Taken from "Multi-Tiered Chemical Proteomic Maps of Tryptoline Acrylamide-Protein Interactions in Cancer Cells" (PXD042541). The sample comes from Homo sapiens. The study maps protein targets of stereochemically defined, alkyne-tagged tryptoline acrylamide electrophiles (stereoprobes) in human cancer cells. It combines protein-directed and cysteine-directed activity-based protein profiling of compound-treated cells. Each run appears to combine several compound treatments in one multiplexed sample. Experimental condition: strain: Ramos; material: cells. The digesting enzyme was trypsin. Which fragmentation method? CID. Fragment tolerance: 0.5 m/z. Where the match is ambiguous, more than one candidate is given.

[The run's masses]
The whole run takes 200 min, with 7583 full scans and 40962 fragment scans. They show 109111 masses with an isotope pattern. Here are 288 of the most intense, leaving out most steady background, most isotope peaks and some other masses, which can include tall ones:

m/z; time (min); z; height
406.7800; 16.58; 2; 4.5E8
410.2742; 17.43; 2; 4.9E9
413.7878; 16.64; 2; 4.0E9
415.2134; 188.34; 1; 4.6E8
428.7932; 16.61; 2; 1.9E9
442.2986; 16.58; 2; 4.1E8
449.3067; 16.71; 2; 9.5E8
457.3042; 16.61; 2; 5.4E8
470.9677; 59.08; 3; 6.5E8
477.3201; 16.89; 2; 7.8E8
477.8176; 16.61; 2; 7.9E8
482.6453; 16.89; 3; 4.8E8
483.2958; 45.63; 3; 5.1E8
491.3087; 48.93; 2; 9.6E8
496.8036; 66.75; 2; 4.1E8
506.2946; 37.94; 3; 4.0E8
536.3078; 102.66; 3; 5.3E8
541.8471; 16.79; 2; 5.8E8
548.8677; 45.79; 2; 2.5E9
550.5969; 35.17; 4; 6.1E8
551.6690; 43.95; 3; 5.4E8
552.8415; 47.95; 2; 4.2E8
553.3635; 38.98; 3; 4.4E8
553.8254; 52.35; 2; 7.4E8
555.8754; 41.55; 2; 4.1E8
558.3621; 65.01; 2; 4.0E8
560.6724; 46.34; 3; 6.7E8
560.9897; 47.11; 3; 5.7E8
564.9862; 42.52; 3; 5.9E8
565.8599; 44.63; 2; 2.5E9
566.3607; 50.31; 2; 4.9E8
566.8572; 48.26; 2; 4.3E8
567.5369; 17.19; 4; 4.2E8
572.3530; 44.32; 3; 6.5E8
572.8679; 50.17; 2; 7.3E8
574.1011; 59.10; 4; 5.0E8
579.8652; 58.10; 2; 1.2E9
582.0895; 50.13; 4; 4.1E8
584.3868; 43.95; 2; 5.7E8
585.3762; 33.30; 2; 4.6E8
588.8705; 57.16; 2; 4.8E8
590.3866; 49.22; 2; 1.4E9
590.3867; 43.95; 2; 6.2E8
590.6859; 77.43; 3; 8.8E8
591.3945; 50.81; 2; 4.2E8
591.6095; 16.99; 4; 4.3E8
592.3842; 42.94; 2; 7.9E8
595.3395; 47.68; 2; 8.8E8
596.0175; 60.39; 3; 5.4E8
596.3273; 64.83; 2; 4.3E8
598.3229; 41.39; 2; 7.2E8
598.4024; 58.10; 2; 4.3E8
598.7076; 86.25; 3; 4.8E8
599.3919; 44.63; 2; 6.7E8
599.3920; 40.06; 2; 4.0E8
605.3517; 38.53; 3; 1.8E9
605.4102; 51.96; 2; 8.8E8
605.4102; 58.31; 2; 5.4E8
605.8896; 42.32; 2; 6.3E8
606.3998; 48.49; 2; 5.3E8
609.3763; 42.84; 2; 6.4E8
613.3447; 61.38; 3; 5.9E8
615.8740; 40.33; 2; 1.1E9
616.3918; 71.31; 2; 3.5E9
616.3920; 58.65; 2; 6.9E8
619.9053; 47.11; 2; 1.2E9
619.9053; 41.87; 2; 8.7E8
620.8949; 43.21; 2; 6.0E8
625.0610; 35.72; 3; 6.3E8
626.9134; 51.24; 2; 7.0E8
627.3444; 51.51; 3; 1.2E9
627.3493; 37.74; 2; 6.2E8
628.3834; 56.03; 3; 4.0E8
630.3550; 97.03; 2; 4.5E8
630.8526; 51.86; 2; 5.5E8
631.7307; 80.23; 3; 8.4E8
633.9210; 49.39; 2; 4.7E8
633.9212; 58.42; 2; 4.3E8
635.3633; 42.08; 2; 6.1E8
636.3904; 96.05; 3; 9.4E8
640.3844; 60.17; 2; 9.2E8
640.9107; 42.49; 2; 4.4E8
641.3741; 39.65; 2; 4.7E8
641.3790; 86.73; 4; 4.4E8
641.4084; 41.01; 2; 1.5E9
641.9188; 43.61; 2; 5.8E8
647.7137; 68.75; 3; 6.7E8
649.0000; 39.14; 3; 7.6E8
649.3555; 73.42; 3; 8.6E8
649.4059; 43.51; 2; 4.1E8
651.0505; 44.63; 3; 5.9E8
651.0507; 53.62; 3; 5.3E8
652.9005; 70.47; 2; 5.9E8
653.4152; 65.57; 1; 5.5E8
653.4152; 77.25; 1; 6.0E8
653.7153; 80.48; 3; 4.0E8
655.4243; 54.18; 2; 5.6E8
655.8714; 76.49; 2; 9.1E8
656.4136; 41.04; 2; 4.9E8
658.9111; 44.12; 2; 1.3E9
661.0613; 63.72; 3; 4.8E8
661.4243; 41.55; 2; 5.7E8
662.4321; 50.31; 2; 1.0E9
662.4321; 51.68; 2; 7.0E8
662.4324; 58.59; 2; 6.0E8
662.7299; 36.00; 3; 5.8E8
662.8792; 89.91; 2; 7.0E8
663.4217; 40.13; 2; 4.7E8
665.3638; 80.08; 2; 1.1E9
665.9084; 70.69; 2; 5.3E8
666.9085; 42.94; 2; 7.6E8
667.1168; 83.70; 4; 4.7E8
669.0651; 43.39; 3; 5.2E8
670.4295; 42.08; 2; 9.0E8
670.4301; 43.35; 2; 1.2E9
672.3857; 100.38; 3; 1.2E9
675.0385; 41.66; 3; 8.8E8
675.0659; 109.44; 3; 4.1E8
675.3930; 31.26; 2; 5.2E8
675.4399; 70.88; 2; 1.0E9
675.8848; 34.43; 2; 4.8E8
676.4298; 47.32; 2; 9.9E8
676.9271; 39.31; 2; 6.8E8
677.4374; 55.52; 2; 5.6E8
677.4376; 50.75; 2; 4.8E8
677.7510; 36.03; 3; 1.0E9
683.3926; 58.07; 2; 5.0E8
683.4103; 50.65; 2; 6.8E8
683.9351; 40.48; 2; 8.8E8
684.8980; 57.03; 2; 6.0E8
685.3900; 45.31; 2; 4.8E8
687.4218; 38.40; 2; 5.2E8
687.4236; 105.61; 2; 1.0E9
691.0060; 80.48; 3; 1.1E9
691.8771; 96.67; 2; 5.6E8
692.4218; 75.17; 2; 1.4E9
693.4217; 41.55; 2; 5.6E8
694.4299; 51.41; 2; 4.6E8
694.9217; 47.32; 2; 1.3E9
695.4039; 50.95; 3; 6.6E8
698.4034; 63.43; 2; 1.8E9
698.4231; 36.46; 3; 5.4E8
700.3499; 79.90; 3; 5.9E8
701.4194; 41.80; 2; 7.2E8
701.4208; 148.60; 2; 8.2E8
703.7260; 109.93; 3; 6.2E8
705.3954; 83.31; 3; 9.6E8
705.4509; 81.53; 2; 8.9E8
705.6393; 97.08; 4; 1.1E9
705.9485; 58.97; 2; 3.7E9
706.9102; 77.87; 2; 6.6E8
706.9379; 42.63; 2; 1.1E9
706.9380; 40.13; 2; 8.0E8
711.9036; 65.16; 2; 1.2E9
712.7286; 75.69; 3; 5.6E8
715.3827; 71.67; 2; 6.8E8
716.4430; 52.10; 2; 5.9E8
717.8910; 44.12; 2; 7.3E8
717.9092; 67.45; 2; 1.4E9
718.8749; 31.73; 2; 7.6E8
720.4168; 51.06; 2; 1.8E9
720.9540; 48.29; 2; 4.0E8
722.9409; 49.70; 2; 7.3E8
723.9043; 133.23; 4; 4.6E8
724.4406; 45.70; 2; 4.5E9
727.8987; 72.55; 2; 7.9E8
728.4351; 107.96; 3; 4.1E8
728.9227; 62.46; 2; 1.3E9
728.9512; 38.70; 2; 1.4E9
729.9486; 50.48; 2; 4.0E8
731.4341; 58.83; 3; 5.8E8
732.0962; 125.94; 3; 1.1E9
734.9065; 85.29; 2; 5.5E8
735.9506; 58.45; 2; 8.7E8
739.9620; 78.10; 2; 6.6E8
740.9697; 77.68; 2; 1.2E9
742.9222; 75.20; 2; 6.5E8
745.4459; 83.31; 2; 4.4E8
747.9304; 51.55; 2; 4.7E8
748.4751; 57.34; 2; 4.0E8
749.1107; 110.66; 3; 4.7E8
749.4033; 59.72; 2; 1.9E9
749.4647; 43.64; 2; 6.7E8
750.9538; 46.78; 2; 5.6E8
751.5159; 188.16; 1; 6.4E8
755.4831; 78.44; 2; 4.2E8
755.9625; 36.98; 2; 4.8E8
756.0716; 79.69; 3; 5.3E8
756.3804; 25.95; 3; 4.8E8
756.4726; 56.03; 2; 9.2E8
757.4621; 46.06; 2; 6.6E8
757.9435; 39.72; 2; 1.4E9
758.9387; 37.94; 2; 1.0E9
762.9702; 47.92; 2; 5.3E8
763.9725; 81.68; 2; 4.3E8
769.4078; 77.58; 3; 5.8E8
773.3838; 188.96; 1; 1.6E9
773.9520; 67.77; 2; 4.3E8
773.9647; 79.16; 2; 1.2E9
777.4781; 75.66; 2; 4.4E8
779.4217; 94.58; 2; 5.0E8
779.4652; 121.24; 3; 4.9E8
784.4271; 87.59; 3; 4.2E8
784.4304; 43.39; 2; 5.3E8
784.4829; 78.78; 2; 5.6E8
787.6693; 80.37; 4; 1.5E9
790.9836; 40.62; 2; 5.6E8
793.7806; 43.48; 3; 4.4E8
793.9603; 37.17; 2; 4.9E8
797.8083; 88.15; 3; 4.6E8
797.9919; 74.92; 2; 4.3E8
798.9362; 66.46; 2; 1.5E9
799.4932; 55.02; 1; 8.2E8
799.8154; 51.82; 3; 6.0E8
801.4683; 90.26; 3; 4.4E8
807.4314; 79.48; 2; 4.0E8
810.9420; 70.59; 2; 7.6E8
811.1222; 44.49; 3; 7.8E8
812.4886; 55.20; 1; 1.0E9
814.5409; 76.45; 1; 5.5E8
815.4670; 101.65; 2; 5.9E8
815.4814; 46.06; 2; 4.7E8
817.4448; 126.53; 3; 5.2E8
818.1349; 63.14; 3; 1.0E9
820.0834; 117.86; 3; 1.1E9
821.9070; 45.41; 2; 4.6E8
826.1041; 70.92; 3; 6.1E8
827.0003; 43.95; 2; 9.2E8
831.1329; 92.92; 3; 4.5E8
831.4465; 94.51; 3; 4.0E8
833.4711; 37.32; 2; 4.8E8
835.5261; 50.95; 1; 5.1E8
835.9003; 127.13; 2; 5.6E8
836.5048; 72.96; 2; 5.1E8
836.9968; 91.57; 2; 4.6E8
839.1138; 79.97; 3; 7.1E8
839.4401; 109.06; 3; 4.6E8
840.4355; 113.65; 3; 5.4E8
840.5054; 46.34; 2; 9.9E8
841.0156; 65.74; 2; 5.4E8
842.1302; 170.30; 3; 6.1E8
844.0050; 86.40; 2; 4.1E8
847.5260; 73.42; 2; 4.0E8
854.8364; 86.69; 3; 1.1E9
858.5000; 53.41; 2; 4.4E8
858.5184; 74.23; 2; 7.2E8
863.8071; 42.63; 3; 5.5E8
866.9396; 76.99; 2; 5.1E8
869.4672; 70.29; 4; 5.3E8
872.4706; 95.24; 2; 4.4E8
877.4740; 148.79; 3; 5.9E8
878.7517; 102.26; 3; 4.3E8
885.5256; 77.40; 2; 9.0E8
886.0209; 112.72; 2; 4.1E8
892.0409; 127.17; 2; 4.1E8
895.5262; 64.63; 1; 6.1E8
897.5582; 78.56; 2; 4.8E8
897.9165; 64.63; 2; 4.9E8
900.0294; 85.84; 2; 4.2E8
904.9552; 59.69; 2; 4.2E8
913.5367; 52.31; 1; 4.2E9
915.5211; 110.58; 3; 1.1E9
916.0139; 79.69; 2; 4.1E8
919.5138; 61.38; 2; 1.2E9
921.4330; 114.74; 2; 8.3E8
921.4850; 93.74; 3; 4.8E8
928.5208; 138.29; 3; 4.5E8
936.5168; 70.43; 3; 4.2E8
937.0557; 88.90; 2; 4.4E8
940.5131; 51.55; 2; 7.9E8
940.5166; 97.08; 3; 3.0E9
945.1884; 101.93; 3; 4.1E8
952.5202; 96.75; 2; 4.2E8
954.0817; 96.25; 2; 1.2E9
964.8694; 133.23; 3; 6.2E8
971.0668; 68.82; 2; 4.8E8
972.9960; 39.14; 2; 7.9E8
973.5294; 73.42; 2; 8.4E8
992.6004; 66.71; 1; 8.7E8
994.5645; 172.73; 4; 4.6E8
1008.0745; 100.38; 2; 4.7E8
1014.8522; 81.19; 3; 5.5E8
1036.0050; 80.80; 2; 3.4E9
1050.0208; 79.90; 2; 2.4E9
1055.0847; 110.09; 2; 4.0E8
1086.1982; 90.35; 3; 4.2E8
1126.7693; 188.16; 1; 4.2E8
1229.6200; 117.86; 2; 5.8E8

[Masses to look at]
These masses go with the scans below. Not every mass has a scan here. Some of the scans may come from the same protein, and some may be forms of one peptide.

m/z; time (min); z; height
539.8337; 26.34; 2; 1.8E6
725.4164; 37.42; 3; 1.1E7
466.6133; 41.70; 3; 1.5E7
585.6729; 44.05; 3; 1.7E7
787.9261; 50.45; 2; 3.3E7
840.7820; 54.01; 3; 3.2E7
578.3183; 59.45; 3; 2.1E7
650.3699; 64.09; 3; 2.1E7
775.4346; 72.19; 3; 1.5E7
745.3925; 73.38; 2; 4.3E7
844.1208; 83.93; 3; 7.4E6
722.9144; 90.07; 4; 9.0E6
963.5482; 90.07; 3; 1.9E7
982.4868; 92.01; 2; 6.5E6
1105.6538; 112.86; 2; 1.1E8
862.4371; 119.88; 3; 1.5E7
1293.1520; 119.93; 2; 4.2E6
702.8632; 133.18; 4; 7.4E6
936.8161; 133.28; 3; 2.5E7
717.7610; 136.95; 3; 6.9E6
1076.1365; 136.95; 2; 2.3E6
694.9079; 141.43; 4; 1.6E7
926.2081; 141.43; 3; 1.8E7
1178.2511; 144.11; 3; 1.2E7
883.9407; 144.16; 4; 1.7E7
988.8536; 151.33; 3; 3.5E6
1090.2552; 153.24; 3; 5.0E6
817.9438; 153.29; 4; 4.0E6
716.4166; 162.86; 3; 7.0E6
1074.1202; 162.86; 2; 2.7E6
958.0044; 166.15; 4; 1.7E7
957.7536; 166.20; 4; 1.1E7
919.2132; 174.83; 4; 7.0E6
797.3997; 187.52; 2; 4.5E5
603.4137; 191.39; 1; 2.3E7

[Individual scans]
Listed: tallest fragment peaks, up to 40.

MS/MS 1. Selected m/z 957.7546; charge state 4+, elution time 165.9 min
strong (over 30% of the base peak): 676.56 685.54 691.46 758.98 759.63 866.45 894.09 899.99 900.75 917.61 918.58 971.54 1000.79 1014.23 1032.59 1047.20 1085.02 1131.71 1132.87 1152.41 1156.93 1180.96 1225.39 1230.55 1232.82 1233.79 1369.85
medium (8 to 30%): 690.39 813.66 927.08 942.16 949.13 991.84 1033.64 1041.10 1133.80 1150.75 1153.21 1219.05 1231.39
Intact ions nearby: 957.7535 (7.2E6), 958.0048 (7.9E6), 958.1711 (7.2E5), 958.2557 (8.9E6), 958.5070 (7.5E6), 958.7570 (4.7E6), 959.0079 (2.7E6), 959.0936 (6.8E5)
Sequences that fit:
1) [TMTpro]-GTLDALLAGERDPWTVSSEGVHTVDQVLSEVSR - 0.90
Labelled peaks:
1230.55 b21++
1156.93 y21++ or b30+++
758.98 b12++
1232.82 y11
1180.96 b20++
971.54 b25+++
917.61 y8
866.45 b22+++
1032.59 y9
1152.41 b19++
1131.71 y10
1000.79 b16++
1085.02 y30+++ or b28+++
1132.87 y10 M+1
1233.79 y11 M+1
1014.23 b26+++
691.46 b4
918.58 y8 M+1
1369.85 y12
1219.05 b32+++
690.39 y6
1033.64 y9 M+1
991.84 b16-H2O++

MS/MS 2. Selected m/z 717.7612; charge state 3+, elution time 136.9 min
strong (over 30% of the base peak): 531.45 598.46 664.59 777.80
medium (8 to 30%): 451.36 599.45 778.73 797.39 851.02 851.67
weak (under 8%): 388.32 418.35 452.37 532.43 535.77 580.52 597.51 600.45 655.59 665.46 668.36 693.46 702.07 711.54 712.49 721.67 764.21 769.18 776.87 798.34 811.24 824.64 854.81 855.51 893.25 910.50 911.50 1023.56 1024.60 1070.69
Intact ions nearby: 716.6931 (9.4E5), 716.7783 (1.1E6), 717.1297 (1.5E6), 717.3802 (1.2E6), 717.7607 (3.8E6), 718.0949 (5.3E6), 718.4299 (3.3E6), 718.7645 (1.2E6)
Sequences that fit:
1) [TMTpro]-LLPPEDTQELIFK[TMTpro] - 0.99
Labelled peaks:
777.80 b11++
598.46 y2
664.59 b9++
531.45 b2
451.36 y1
599.45 y2 M+1
851.02 b12++
452.37 y1 M+1
711.54 y3
655.59 b9-H2O++
824.64 y4
712.49 y3 M+1
535.77 b7++
418.35 b1
811.24 y11++
1070.69 b7

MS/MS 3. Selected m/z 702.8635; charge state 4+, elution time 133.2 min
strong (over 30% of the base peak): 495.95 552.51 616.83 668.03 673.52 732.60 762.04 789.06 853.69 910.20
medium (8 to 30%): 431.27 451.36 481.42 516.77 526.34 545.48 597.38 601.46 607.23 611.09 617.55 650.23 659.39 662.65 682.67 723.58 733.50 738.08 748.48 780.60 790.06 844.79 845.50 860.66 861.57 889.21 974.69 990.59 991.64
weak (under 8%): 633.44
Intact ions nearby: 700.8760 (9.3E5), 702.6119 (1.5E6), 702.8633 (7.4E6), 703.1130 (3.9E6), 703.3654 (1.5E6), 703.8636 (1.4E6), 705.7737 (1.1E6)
Sequences that fit:
1) [TMTpro]-SQLDLELEIENMGAHLNAYTSR - 0.99
Labelled peaks:
853.69 y15++
789.06 y14++
732.60 y13++
668.03 y12++
910.20 y16++
990.59 b6
860.66 b12++
748.48 b4
974.69 y17++
545.48 y10++
607.23 y16+++
526.34 y4
611.09 y11++
991.64 b6 M+1
481.42 y8++
516.77 y9++
889.21 b13++
597.38 y5
650.23 y17+++
633.44 b3

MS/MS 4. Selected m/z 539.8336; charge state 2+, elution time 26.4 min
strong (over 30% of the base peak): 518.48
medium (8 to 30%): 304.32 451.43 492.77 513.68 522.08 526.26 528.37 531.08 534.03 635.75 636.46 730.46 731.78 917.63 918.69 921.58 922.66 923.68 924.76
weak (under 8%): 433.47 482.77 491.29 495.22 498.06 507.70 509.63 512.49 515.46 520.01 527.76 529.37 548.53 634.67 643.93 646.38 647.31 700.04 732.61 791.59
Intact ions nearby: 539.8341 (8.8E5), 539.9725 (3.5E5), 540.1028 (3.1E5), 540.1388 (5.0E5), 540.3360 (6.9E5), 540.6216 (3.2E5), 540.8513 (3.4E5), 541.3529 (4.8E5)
Sequences that fit:
1) [TMTpro]-QTLGSLR - 0.90
Labelled peaks:
531.08 parent-H2O++
528.37 y5-NH3
791.59 b5
646.38 y6
433.47 b1

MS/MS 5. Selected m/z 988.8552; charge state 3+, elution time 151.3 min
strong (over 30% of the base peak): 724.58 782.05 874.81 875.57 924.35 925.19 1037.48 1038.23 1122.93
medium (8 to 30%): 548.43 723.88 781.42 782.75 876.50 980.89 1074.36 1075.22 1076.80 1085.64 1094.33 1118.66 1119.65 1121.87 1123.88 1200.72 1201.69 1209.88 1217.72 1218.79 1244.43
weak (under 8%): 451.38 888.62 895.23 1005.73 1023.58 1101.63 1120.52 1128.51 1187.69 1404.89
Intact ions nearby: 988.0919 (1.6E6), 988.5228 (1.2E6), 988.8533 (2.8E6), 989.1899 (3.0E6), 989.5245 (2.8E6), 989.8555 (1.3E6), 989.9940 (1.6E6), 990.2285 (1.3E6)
Sequences that fit:
1) DSLYNEGILIVWDPSVYHSDIPK[TMTpro] - 0.90
Labelled peaks:
924.35 y13++
874.81 y12++
1037.48 y15++
781.42 y11++
548.43 y2
1118.66 b10
1119.65 b10 M+1
980.89 y14++
1217.72 b11
1101.63 b10-NH3
451.38 y1
1005.73 b9

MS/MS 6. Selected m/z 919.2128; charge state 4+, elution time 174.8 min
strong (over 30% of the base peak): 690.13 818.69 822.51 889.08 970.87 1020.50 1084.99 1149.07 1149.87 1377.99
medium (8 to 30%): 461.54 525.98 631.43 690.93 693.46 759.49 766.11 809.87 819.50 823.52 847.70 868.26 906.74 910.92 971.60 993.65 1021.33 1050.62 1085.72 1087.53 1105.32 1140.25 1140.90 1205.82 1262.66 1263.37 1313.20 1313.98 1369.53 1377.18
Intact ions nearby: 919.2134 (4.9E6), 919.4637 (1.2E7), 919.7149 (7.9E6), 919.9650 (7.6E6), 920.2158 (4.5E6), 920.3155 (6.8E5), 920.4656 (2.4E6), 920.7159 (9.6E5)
Sequences that fit:
1) [TMTpro]-EMQEVETNLQEVVFDYLHATAYQNTALGR - 0.90
Labelled peaks:
690.13 b9++
818.69 b11++
970.87 y17++
822.51 b4
1084.99 y19++
1020.50 y18++
823.52 b4 M+1
1050.62 b6
847.70 y15++
525.98 b6++
631.43 y6
993.65 y9
759.49 y7
693.46 b3
766.11 y20+++

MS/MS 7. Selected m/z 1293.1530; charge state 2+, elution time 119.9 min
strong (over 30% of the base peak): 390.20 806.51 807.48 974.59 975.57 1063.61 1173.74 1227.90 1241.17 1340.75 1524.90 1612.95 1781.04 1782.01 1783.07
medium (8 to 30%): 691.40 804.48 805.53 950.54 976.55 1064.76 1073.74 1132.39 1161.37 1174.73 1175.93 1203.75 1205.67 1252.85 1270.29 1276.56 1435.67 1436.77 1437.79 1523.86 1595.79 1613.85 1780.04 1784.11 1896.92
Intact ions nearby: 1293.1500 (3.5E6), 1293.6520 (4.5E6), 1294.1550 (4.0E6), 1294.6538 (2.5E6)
Sequences that fit:
1) [TMTpro]-VASEDSGLSTC[Carbamidomethyl]TVGLWIDAGSR - 0.90
Labelled peaks:
1782.01 b15
806.51 b5
974.59 y9
1783.07 b15 M+1
807.48 b5 M+1
1063.61 b8
390.20 y4
804.48 y7
1064.76 b8 M+1
1780.04 y17
1073.74 y10
691.40 b4
1435.67 y13
1174.73 y11
950.54 b7
1436.77 y13 M+1

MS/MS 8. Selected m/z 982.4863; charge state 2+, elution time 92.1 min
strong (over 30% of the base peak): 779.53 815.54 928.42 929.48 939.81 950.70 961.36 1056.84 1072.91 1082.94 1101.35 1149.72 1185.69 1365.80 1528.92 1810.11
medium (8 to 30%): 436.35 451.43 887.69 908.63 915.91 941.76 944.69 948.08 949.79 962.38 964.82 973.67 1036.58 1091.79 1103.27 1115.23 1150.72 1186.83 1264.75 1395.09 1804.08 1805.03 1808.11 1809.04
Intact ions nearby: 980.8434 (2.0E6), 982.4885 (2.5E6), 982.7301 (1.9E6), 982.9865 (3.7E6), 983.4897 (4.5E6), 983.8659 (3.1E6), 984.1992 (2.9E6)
Sequences that fit:
1) [TMTpro]-MYTDIQEPMFSAAR - 0.99
Labelled peaks:
1149.72 y10
815.54 b4
779.53 y7
1185.69 b7
928.42 b5
1528.92 y13
929.48 b5 M+1
1056.84 b6
1365.80 y12
436.35 b1
1150.72 y10 M+1
908.63 y8
1036.58 y9
1264.75 y11
1186.83 b7 M+1
973.67 parent-H2O++

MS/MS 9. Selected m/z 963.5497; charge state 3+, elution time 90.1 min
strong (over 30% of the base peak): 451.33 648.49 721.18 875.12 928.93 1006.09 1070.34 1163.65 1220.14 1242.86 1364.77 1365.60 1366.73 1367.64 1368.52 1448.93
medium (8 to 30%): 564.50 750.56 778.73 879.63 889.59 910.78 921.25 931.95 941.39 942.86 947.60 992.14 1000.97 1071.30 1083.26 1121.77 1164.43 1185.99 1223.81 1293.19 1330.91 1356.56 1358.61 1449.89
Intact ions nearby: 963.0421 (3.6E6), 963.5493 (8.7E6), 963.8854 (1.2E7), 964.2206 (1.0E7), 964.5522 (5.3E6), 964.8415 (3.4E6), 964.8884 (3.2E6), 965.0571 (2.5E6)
Sequences that fit:
1) [TMTpro]-TLELQASSAQDK[TMTpro]EEWIK[TMTpro] - 0.99
Labelled peaks:
721.18 y6++
1220.14 b16++
1070.34 b14++
451.33 y1
1448.93 b11
648.49 b3
941.39 b12++
889.59 b5
750.56 y3
564.50 y2
778.73 y7++
1000.97 y12++
879.63 y4
1449.89 b11 M+1
1185.99 y15++

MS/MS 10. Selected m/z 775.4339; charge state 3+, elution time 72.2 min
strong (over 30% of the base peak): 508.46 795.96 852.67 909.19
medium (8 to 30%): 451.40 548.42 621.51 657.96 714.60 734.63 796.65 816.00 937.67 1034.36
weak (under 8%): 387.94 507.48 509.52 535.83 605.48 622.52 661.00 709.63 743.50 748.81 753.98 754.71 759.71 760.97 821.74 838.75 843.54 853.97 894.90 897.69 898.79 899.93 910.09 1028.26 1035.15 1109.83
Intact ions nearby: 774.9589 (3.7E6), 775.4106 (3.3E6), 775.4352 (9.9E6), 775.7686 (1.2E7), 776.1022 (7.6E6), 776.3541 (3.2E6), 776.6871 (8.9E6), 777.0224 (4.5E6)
Sequences that fit:
1) [TMTpro]-HLNQGTDEDIYLLGK[TMTpro] - 0.99
Labelled peaks:
852.67 b12++
909.19 b13++
508.46 y2
795.96 b11++
937.67 b14++ or b6-H2O
714.60 b10++
621.51 y3
451.40 y1
657.96 b9++
734.63 y4
897.69 y5
509.52 y2 M+1
843.54 b12-H2O++
622.52 y3 M+1
898.79 y5 M+1
535.83 b7++

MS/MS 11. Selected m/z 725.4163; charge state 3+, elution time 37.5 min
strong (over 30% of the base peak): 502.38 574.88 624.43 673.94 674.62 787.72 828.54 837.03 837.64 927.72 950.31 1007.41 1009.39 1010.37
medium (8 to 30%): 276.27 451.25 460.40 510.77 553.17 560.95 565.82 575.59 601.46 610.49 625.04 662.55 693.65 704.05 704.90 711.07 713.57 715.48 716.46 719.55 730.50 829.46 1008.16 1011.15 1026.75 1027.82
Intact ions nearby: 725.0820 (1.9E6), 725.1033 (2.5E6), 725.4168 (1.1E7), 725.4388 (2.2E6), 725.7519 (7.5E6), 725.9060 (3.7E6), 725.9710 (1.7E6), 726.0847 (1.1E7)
Sequences that fit:
1) [TMTpro]-RSTQAATQVVLNVPETR - 0.99
Labelled peaks:
673.94 b10++
624.43 b9++
574.88 b8++
787.72 b12++
828.54 y7
837.03 b13++
927.72 y8
502.38 y4
950.31 b15++
715.48 y6
829.46 y7 M+1
276.27 y2
460.40 b6++
601.46 y5
1026.75 y9
730.50 b11++
719.55 parent-H2O+++
1027.82 y9 M+1

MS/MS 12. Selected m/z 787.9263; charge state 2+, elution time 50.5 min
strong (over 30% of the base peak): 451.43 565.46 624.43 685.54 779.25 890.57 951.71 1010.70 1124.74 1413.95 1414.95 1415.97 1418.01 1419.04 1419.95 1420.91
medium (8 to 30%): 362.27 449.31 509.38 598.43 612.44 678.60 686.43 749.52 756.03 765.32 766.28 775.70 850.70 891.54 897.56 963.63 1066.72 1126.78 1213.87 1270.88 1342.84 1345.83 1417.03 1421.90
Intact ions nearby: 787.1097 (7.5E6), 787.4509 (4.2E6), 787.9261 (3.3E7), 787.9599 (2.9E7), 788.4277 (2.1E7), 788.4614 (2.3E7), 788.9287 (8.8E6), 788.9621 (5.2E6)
Sequences that fit:
1) [TMTpro]-GSYYDSFK[TMTpro] - 0.99
Labelled peaks:
685.54 y3
890.57 b5
779.25 parent-H2O++
1124.74 b7
451.43 y1
686.43 y3 M+1
775.70 b4
1213.87 y7
891.54 b5 M+1
362.27 b1
598.43 y2
963.63 y5
1126.78 y6
449.31 b2
612.44 b3

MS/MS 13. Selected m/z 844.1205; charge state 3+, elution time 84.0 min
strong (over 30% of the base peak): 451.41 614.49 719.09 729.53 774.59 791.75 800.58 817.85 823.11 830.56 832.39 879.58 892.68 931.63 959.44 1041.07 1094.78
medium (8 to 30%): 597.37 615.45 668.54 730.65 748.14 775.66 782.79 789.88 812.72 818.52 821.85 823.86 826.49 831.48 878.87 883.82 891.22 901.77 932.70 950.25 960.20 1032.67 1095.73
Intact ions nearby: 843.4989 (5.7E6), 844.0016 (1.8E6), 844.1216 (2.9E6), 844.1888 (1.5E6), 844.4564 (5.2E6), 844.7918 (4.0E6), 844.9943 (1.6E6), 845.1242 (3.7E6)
Sequences that fit:
1) EVIK[TMTpro]PYDWTYTTDYK[TMTpro] - 0.99
Labelled peaks:
800.58 b10++
451.41 y1
614.49 y2
830.56 y4
959.44 b13++
931.63 y5
729.53 y3
892.68 b12-H2O++
719.09 b9++
774.59 b4
1094.78 y6
932.70 y5 M+1
730.65 y3 M+1
1095.73 y6 M+1
668.54 b8++
878.87 y11++
950.25 b13-H2O++
775.66 b4 M+1
615.45 y2 M+1
597.37 y2-NH3
831.48 y4 M+1
901.77 b12++

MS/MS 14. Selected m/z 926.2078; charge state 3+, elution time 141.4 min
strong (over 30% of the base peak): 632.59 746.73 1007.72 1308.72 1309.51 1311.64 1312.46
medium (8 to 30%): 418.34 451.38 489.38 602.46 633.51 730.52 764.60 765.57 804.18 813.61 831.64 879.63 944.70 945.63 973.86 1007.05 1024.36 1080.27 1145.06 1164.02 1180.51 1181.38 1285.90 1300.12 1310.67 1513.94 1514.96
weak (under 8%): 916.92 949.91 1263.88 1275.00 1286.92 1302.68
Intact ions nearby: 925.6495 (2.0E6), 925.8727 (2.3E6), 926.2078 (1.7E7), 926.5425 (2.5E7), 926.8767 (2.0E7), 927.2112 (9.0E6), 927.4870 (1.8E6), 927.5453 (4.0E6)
Sequences that fit:
1) [TMTpro]-LALQTIPEDLDLRDDSLLK[TMTpro] - 0.99
Labelled peaks:
632.59 y8++
746.73 y10++
1180.51 y18++
764.60 y4
944.70 b6
1145.06 y17++
1164.02 b18++
418.34 b1
1007.05 b15++
804.18 y11++
1024.36 y15++
1513.94 b11
451.38 y1
831.64 b5
489.38 b2
813.61 b5-H2O
1285.90 b9
1514.96 b11 M+1
973.86 y14++
602.46 b3
945.63 b6 M+1
765.57 y4 M+1
730.52 b4
879.63 y5
949.91 b14++
916.92 y13++
1263.88 y8
1286.92 b9 M+1

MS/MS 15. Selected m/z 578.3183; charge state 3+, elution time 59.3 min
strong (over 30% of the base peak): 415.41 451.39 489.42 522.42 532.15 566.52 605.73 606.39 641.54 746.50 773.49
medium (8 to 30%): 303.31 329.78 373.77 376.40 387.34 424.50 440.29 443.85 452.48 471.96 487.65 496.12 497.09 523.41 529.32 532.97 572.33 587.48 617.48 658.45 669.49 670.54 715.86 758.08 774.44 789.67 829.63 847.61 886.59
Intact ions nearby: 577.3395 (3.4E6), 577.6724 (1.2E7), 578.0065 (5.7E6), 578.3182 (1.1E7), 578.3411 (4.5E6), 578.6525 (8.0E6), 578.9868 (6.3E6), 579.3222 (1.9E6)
Sequences that fit:
1) [TMTpro]-ALQETIDAFHQR - 0.99
Labelled peaks:
773.49 y6
489.42 b2
746.50 b4
617.48 b3
440.29 y3
471.96 b6-H2O++
847.61 b5
658.45 y5
670.54 y11-H2O++
587.48 y4
886.59 y7
329.78 y5++
376.40 b1
303.31 y2
715.86 b10++
443.85 y7++
829.63 b5-H2O
387.34 y6++
774.44 y6 M+1

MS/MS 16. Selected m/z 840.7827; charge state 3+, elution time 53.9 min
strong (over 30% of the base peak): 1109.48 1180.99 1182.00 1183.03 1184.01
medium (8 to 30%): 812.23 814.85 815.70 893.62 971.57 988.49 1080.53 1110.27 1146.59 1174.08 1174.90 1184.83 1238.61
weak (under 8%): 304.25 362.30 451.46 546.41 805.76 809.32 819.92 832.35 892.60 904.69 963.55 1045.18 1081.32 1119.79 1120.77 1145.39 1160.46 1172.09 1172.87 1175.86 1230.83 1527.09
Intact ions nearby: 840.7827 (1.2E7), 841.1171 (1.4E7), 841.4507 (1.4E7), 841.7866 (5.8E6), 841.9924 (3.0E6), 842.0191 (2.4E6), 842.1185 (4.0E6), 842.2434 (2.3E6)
Sequences that fit: no confident match

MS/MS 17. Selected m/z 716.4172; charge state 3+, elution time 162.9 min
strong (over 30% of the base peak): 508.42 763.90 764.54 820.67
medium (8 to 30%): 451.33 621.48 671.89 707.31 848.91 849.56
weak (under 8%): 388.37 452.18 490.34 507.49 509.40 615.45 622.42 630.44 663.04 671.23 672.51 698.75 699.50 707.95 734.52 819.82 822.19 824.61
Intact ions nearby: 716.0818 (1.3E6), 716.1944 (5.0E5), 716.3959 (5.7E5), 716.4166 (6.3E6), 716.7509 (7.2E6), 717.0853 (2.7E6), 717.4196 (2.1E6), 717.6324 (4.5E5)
Sequences that fit:
1) [TMTpro]-YLNEFEELAILGK[TMTpro] - 0.90
Labelled peaks:
820.67 b11++
508.42 y2
763.90 b10++
848.91 b12++
707.31 b9++
451.33 y1
671.89 b8++
621.48 y3
509.40 y2 M+1
615.45 b7++
490.34 y2-H2O
622.42 y3 M+1
452.18 y1 M+1

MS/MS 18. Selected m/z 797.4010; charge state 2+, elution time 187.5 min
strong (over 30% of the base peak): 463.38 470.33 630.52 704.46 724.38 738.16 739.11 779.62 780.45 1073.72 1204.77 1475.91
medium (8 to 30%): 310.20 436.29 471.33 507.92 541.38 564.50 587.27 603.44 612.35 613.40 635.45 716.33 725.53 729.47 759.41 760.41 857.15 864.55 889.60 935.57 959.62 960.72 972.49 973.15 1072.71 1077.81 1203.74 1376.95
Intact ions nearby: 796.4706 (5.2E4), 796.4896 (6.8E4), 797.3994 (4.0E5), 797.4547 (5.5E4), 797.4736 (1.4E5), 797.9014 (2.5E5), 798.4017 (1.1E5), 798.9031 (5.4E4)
Sequences that fit: unknown

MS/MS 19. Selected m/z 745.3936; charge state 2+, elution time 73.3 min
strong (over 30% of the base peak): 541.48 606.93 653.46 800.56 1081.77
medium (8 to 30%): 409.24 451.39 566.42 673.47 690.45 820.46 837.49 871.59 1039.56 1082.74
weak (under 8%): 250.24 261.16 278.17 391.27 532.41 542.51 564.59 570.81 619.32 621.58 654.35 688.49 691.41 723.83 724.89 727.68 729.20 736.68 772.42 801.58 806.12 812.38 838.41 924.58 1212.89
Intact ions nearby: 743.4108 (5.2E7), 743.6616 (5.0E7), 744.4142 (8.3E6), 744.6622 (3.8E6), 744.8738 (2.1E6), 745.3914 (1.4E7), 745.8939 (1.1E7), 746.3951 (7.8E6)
Sequences that fit:
1) NYMPLAFSDK[TMTpro] - 0.99
Labelled peaks:
541.48 y7++
1081.77 y7
606.93 y8++
800.56 y4
653.46 y3
409.24 b3
690.45 b6
871.59 y5
837.49 b7
451.39 y1
566.42 y2
1082.74 y7 M+1
1039.56 b9
673.47 b6-NH3
820.46 b7-NH3
736.68 parent-H2O++
278.17 b2
801.58 y4 M+1
924.58 b8
838.41 b7 M+1
688.49 y9++
619.32 b5
1212.89 y8
532.41 y7-H2O++
654.35 y3 M+1
250.24 a2
691.41 b6 M+1
261.16 b2-NH3
391.27 b3-H2O

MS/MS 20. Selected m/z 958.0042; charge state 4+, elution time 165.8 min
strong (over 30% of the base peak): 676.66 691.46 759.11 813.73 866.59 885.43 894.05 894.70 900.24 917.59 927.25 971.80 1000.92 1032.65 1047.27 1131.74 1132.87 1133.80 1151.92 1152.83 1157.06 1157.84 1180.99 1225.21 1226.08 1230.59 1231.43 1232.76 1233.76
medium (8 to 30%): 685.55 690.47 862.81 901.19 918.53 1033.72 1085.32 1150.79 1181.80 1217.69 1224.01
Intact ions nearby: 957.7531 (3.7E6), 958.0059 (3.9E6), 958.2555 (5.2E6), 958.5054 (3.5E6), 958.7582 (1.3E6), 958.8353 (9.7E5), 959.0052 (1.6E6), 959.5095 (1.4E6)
Sequences that fit:
1) [TMTpro]-GTLDALLAGERDPWTVSSEGVHTVDQVLSEVSR selected as M+1 - 0.90
Labelled peaks:
759.11 b12++
1230.59 b21++
917.59 y8
1032.65 y9
1180.99 b20++
1232.76 y11
1157.06 y21++ or b30+++
1233.76 y11 M+1
1131.74 y10
1000.92 b16++
691.46 b4
862.81 y16-H2O++
918.53 y8 M+1
685.55 y12++
1033.72 y9 M+1
690.47 y6

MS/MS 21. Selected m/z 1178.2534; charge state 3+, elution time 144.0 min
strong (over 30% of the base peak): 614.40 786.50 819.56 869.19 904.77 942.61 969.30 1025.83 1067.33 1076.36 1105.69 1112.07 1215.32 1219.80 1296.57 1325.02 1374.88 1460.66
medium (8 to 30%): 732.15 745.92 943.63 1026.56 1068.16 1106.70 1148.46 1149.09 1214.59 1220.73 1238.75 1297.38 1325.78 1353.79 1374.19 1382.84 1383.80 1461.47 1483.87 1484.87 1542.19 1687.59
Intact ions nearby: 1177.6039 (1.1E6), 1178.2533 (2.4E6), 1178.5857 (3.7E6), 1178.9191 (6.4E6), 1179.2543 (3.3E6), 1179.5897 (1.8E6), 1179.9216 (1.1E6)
Sequences that fit:
1) [TMTpro]-TMVGFGPEDDHFVAELTYNYGVGDYK[TMTpro] - 0.99
Labelled peaks:
969.30 b15++
1296.57 b20++
1067.33 b17-H2O++
1025.83 b16++
869.19 b13++
942.61 y6
1460.66 b24++
904.77 b14++
786.50 y4
819.56 b12++
1325.02 b21++
614.40 y2
1076.36 b17++
1219.80 y8
1105.69 y7
1483.87 y10
1382.84 y9
745.92 b11++
943.63 y6 M+1
1484.87 y10 M+1
1542.19 b25++
1214.59 b19++
1383.80 y9 M+1
1353.79 b10
1238.75 b9
1374.19 b22++
1106.70 y7 M+1

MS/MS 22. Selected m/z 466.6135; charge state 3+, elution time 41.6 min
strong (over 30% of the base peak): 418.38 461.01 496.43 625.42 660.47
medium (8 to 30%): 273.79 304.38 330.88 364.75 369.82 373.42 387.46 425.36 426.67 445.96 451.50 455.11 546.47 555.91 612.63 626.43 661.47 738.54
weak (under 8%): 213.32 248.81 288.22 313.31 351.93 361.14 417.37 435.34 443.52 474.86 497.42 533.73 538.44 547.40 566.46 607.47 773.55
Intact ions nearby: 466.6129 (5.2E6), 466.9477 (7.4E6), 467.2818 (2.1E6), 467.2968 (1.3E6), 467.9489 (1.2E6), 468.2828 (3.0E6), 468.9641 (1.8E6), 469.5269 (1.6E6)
Sequences that fit:
1) [TMTpro]-LQNIEAHLR - 0.99
Labelled peaks:
625.42 y5
660.47 b3
496.43 y4
461.01 parent-H2O+++
418.38 b1
546.47 b2
626.43 y5 M+1
425.36 y3
330.88 b3++
661.47 b3 M+1
369.82 y6++
387.46 b4++
273.79 b2++
304.38 y5-H2O++
426.67 y7++
555.91 b7++
612.63 b8++
738.54 y6
288.22 y2
607.47 y5-H2O
497.42 y4 M+1
313.31 y5++
547.40 b2 M+1
248.81 y4++
213.32 y3++
773.55 b4

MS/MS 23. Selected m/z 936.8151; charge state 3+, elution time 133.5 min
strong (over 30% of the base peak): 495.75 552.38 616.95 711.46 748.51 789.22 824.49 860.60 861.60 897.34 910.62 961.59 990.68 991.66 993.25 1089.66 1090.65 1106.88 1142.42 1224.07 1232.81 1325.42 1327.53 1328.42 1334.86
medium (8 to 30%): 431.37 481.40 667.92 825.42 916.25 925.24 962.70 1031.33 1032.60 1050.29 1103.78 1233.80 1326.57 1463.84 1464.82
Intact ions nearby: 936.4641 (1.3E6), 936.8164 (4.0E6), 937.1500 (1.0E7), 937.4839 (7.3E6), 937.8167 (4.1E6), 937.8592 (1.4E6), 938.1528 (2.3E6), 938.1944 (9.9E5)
Same neutral mass as scan 3, at another charge and at about the same time. Recurring here: that scan's b4, b6, b12++, y8++, y12++ and y14++.
Sequences that fit:
1) [TMTpro]-SQLDLELEIENMGAHLNAYTSR - 0.99
Labelled peaks:
1089.66 y10
993.25 b15++
990.68 b6
1232.81 b8
824.49 y7
961.59 y8
748.51 b4
1090.65 y10 M+1
860.60 b12++
1142.42 b18++
711.46 y6
1224.07 b19++
991.66 b6 M+1
1334.86 y12
789.22 y14++
1106.88 b17++
1031.33 y18++
1233.80 b8 M+1
1032.60 y9
667.92 y12++
1464.82 y13 M+1
1463.84 y13
825.42 y7 M+1
481.40 y8++
1103.78 b7
431.37 b5++

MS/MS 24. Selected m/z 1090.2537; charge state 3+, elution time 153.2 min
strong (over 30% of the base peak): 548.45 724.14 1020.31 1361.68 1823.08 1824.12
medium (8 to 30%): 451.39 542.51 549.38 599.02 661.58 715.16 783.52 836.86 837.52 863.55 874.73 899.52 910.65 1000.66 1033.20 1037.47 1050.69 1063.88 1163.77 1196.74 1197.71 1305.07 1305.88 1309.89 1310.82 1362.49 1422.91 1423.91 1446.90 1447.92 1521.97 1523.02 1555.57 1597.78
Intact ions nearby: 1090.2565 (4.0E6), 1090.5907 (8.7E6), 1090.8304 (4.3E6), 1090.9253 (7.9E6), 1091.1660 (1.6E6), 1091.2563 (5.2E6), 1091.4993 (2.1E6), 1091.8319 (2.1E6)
Compared with scan 5, this peptide measures about 304.20 Da heavier. Recurring here: that scan's y1, y2, y12++ and y15++. Shifted by that mass: scan 5's b9 to 1309.89, b10 to 1422.91, b11 to 1521.97.
Sequences that fit:
1) [TMTpro]-DSLYNEGILIVWDPSVYHSDIPK[TMTpro] - 0.99
Labelled peaks:
724.14 y10++
548.45 y2
1361.68 b21++
1824.12 b13 M+1
1823.08 b13
1305.07 b20++
1196.74 b8
1447.92 y10 M+1
1446.90 y10
1422.91 b10
599.02 b8++
1309.89 b9
863.55 y5
1521.97 b11
451.39 y1
1310.82 b9 M+1
661.58 y3
874.73 y12++
1037.47 y15++
549.38 y2 M+1
1000.66 y6
1523.02 b11 M+1
783.52 b4
1197.71 b8 M+1
1163.77 y7
1423.91 b10 M+1
542.51 b7++

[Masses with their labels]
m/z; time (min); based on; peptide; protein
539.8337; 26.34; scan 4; [TMTpro]-QTLGSLR; ST6GAL1
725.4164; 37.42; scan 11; [TMTpro]-RSTQAATQVVLNVPETR; PMPCB
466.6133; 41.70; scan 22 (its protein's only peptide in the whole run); [TMTpro]-LQNIEAHLR; MBIP (rests on one peptide)
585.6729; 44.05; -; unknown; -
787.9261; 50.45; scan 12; [TMTpro]-GSYYDSFK[TMTpro]; ST6GAL1
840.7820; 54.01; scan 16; unknown; -
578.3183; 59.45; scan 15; [TMTpro]-ALQETIDAFHQR; FGD4
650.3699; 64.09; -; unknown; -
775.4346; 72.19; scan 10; [TMTpro]-HLNQGTDEDIYLLGK[TMTpro]; ST6GAL1
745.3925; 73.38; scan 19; NYMPLAFSDK[TMTpro]; DCTN4
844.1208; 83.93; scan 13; EVIK[TMTpro]PYDWTYTTDYK[TMTpro]; TIPRL
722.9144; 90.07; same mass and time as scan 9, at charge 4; [TMTpro]-TLELQASSAQDK[TMTpro]EEWIK[TMTpro]; FGD4
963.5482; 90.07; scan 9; [TMTpro]-TLELQASSAQDK[TMTpro]EEWIK[TMTpro]; FGD4
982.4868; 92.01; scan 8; [TMTpro]-MYTDIQEPMFSAAR; UBQLN4
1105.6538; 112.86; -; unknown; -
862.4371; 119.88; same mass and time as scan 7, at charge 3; [TMTpro]-VASEDSGLSTC[Carbamidomethyl]TVGLWIDAGSR; PMPCB
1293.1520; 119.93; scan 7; [TMTpro]-VASEDSGLSTC[Carbamidomethyl]TVGLWIDAGSR; PMPCB
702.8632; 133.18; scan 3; [TMTpro]-SQLDLELEIENMGAHLNAYTSR; PMPCB
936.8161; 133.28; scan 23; [TMTpro]-SQLDLELEIENMGAHLNAYTSR; PMPCB
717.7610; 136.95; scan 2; [TMTpro]-LLPPEDTQELIFK[TMTpro]; URB1
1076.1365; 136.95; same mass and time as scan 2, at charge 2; [TMTpro]-LLPPEDTQELIFK[TMTpro]; URB1
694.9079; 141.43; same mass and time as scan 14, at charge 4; [TMTpro]-LALQTIPEDLDLRDDSLLK[TMTpro]; PAPOLA (or a close relative)
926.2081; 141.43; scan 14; [TMTpro]-LALQTIPEDLDLRDDSLLK[TMTpro]; PAPOLA (or a close relative)
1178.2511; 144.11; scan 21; [TMTpro]-TMVGFGPEDDHFVAELTYNYGVGDYK[TMTpro]; GLOD4
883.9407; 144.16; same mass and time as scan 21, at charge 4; [TMTpro]-TMVGFGPEDDHFVAELTYNYGVGDYK[TMTpro]; GLOD4
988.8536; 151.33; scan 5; DSLYNEGILIVWDPSVYHSDIPK[TMTpro]; ST6GAL1
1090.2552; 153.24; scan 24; [TMTpro]-DSLYNEGILIVWDPSVYHSDIPK[TMTpro]; ST6GAL1
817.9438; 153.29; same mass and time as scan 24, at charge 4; [TMTpro]-DSLYNEGILIVWDPSVYHSDIPK[TMTpro]; ST6GAL1
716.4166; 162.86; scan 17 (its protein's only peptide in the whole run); [TMTpro]-YLNEFEELAILGK[TMTpro]; EIF2AK1 (rests on one peptide)
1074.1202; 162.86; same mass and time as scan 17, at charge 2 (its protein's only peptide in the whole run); [TMTpro]-YLNEFEELAILGK[TMTpro]; EIF2AK1 (rests on one peptide)
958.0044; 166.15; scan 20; [TMTpro]-GTLDALLAGERDPWTVSSEGVHTVDQVLSEVSR selected as M+1; EEF1AKMT4
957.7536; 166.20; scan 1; [TMTpro]-GTLDALLAGERDPWTVSSEGVHTVDQVLSEVSR; EEF1AKMT4
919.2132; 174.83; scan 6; [TMTpro]-EMQEVETNLQEVVFDYLHATAYQNTALGR; PMPCB
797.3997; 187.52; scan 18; unknown; -
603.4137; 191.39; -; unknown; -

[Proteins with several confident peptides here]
- Scans 3, 6, 7, 11 and 23: 4 peptides of Mitochondrial-processing peptidase subunit beta (PMPCB, O75439). These scans cover residues 43-59, 69-90, 115-136 and 181-209 of its 489 residues.
- Scans 4, 5, 10, 12 and 24: 4 peptides of Beta-galactoside alpha-2,6-sialyltransferase 1 (ST6GAL1, P15907). These scans cover residues 32-39, 76-82, 246-268 and 381-395 of its 406 residues.
- Scans 9 and 15: 2 peptides of FYVE, RhoGEF and PH domain-containing protein 4 (FGD4, Q96M96). These scans cover residues 498-526 of its 766 residues.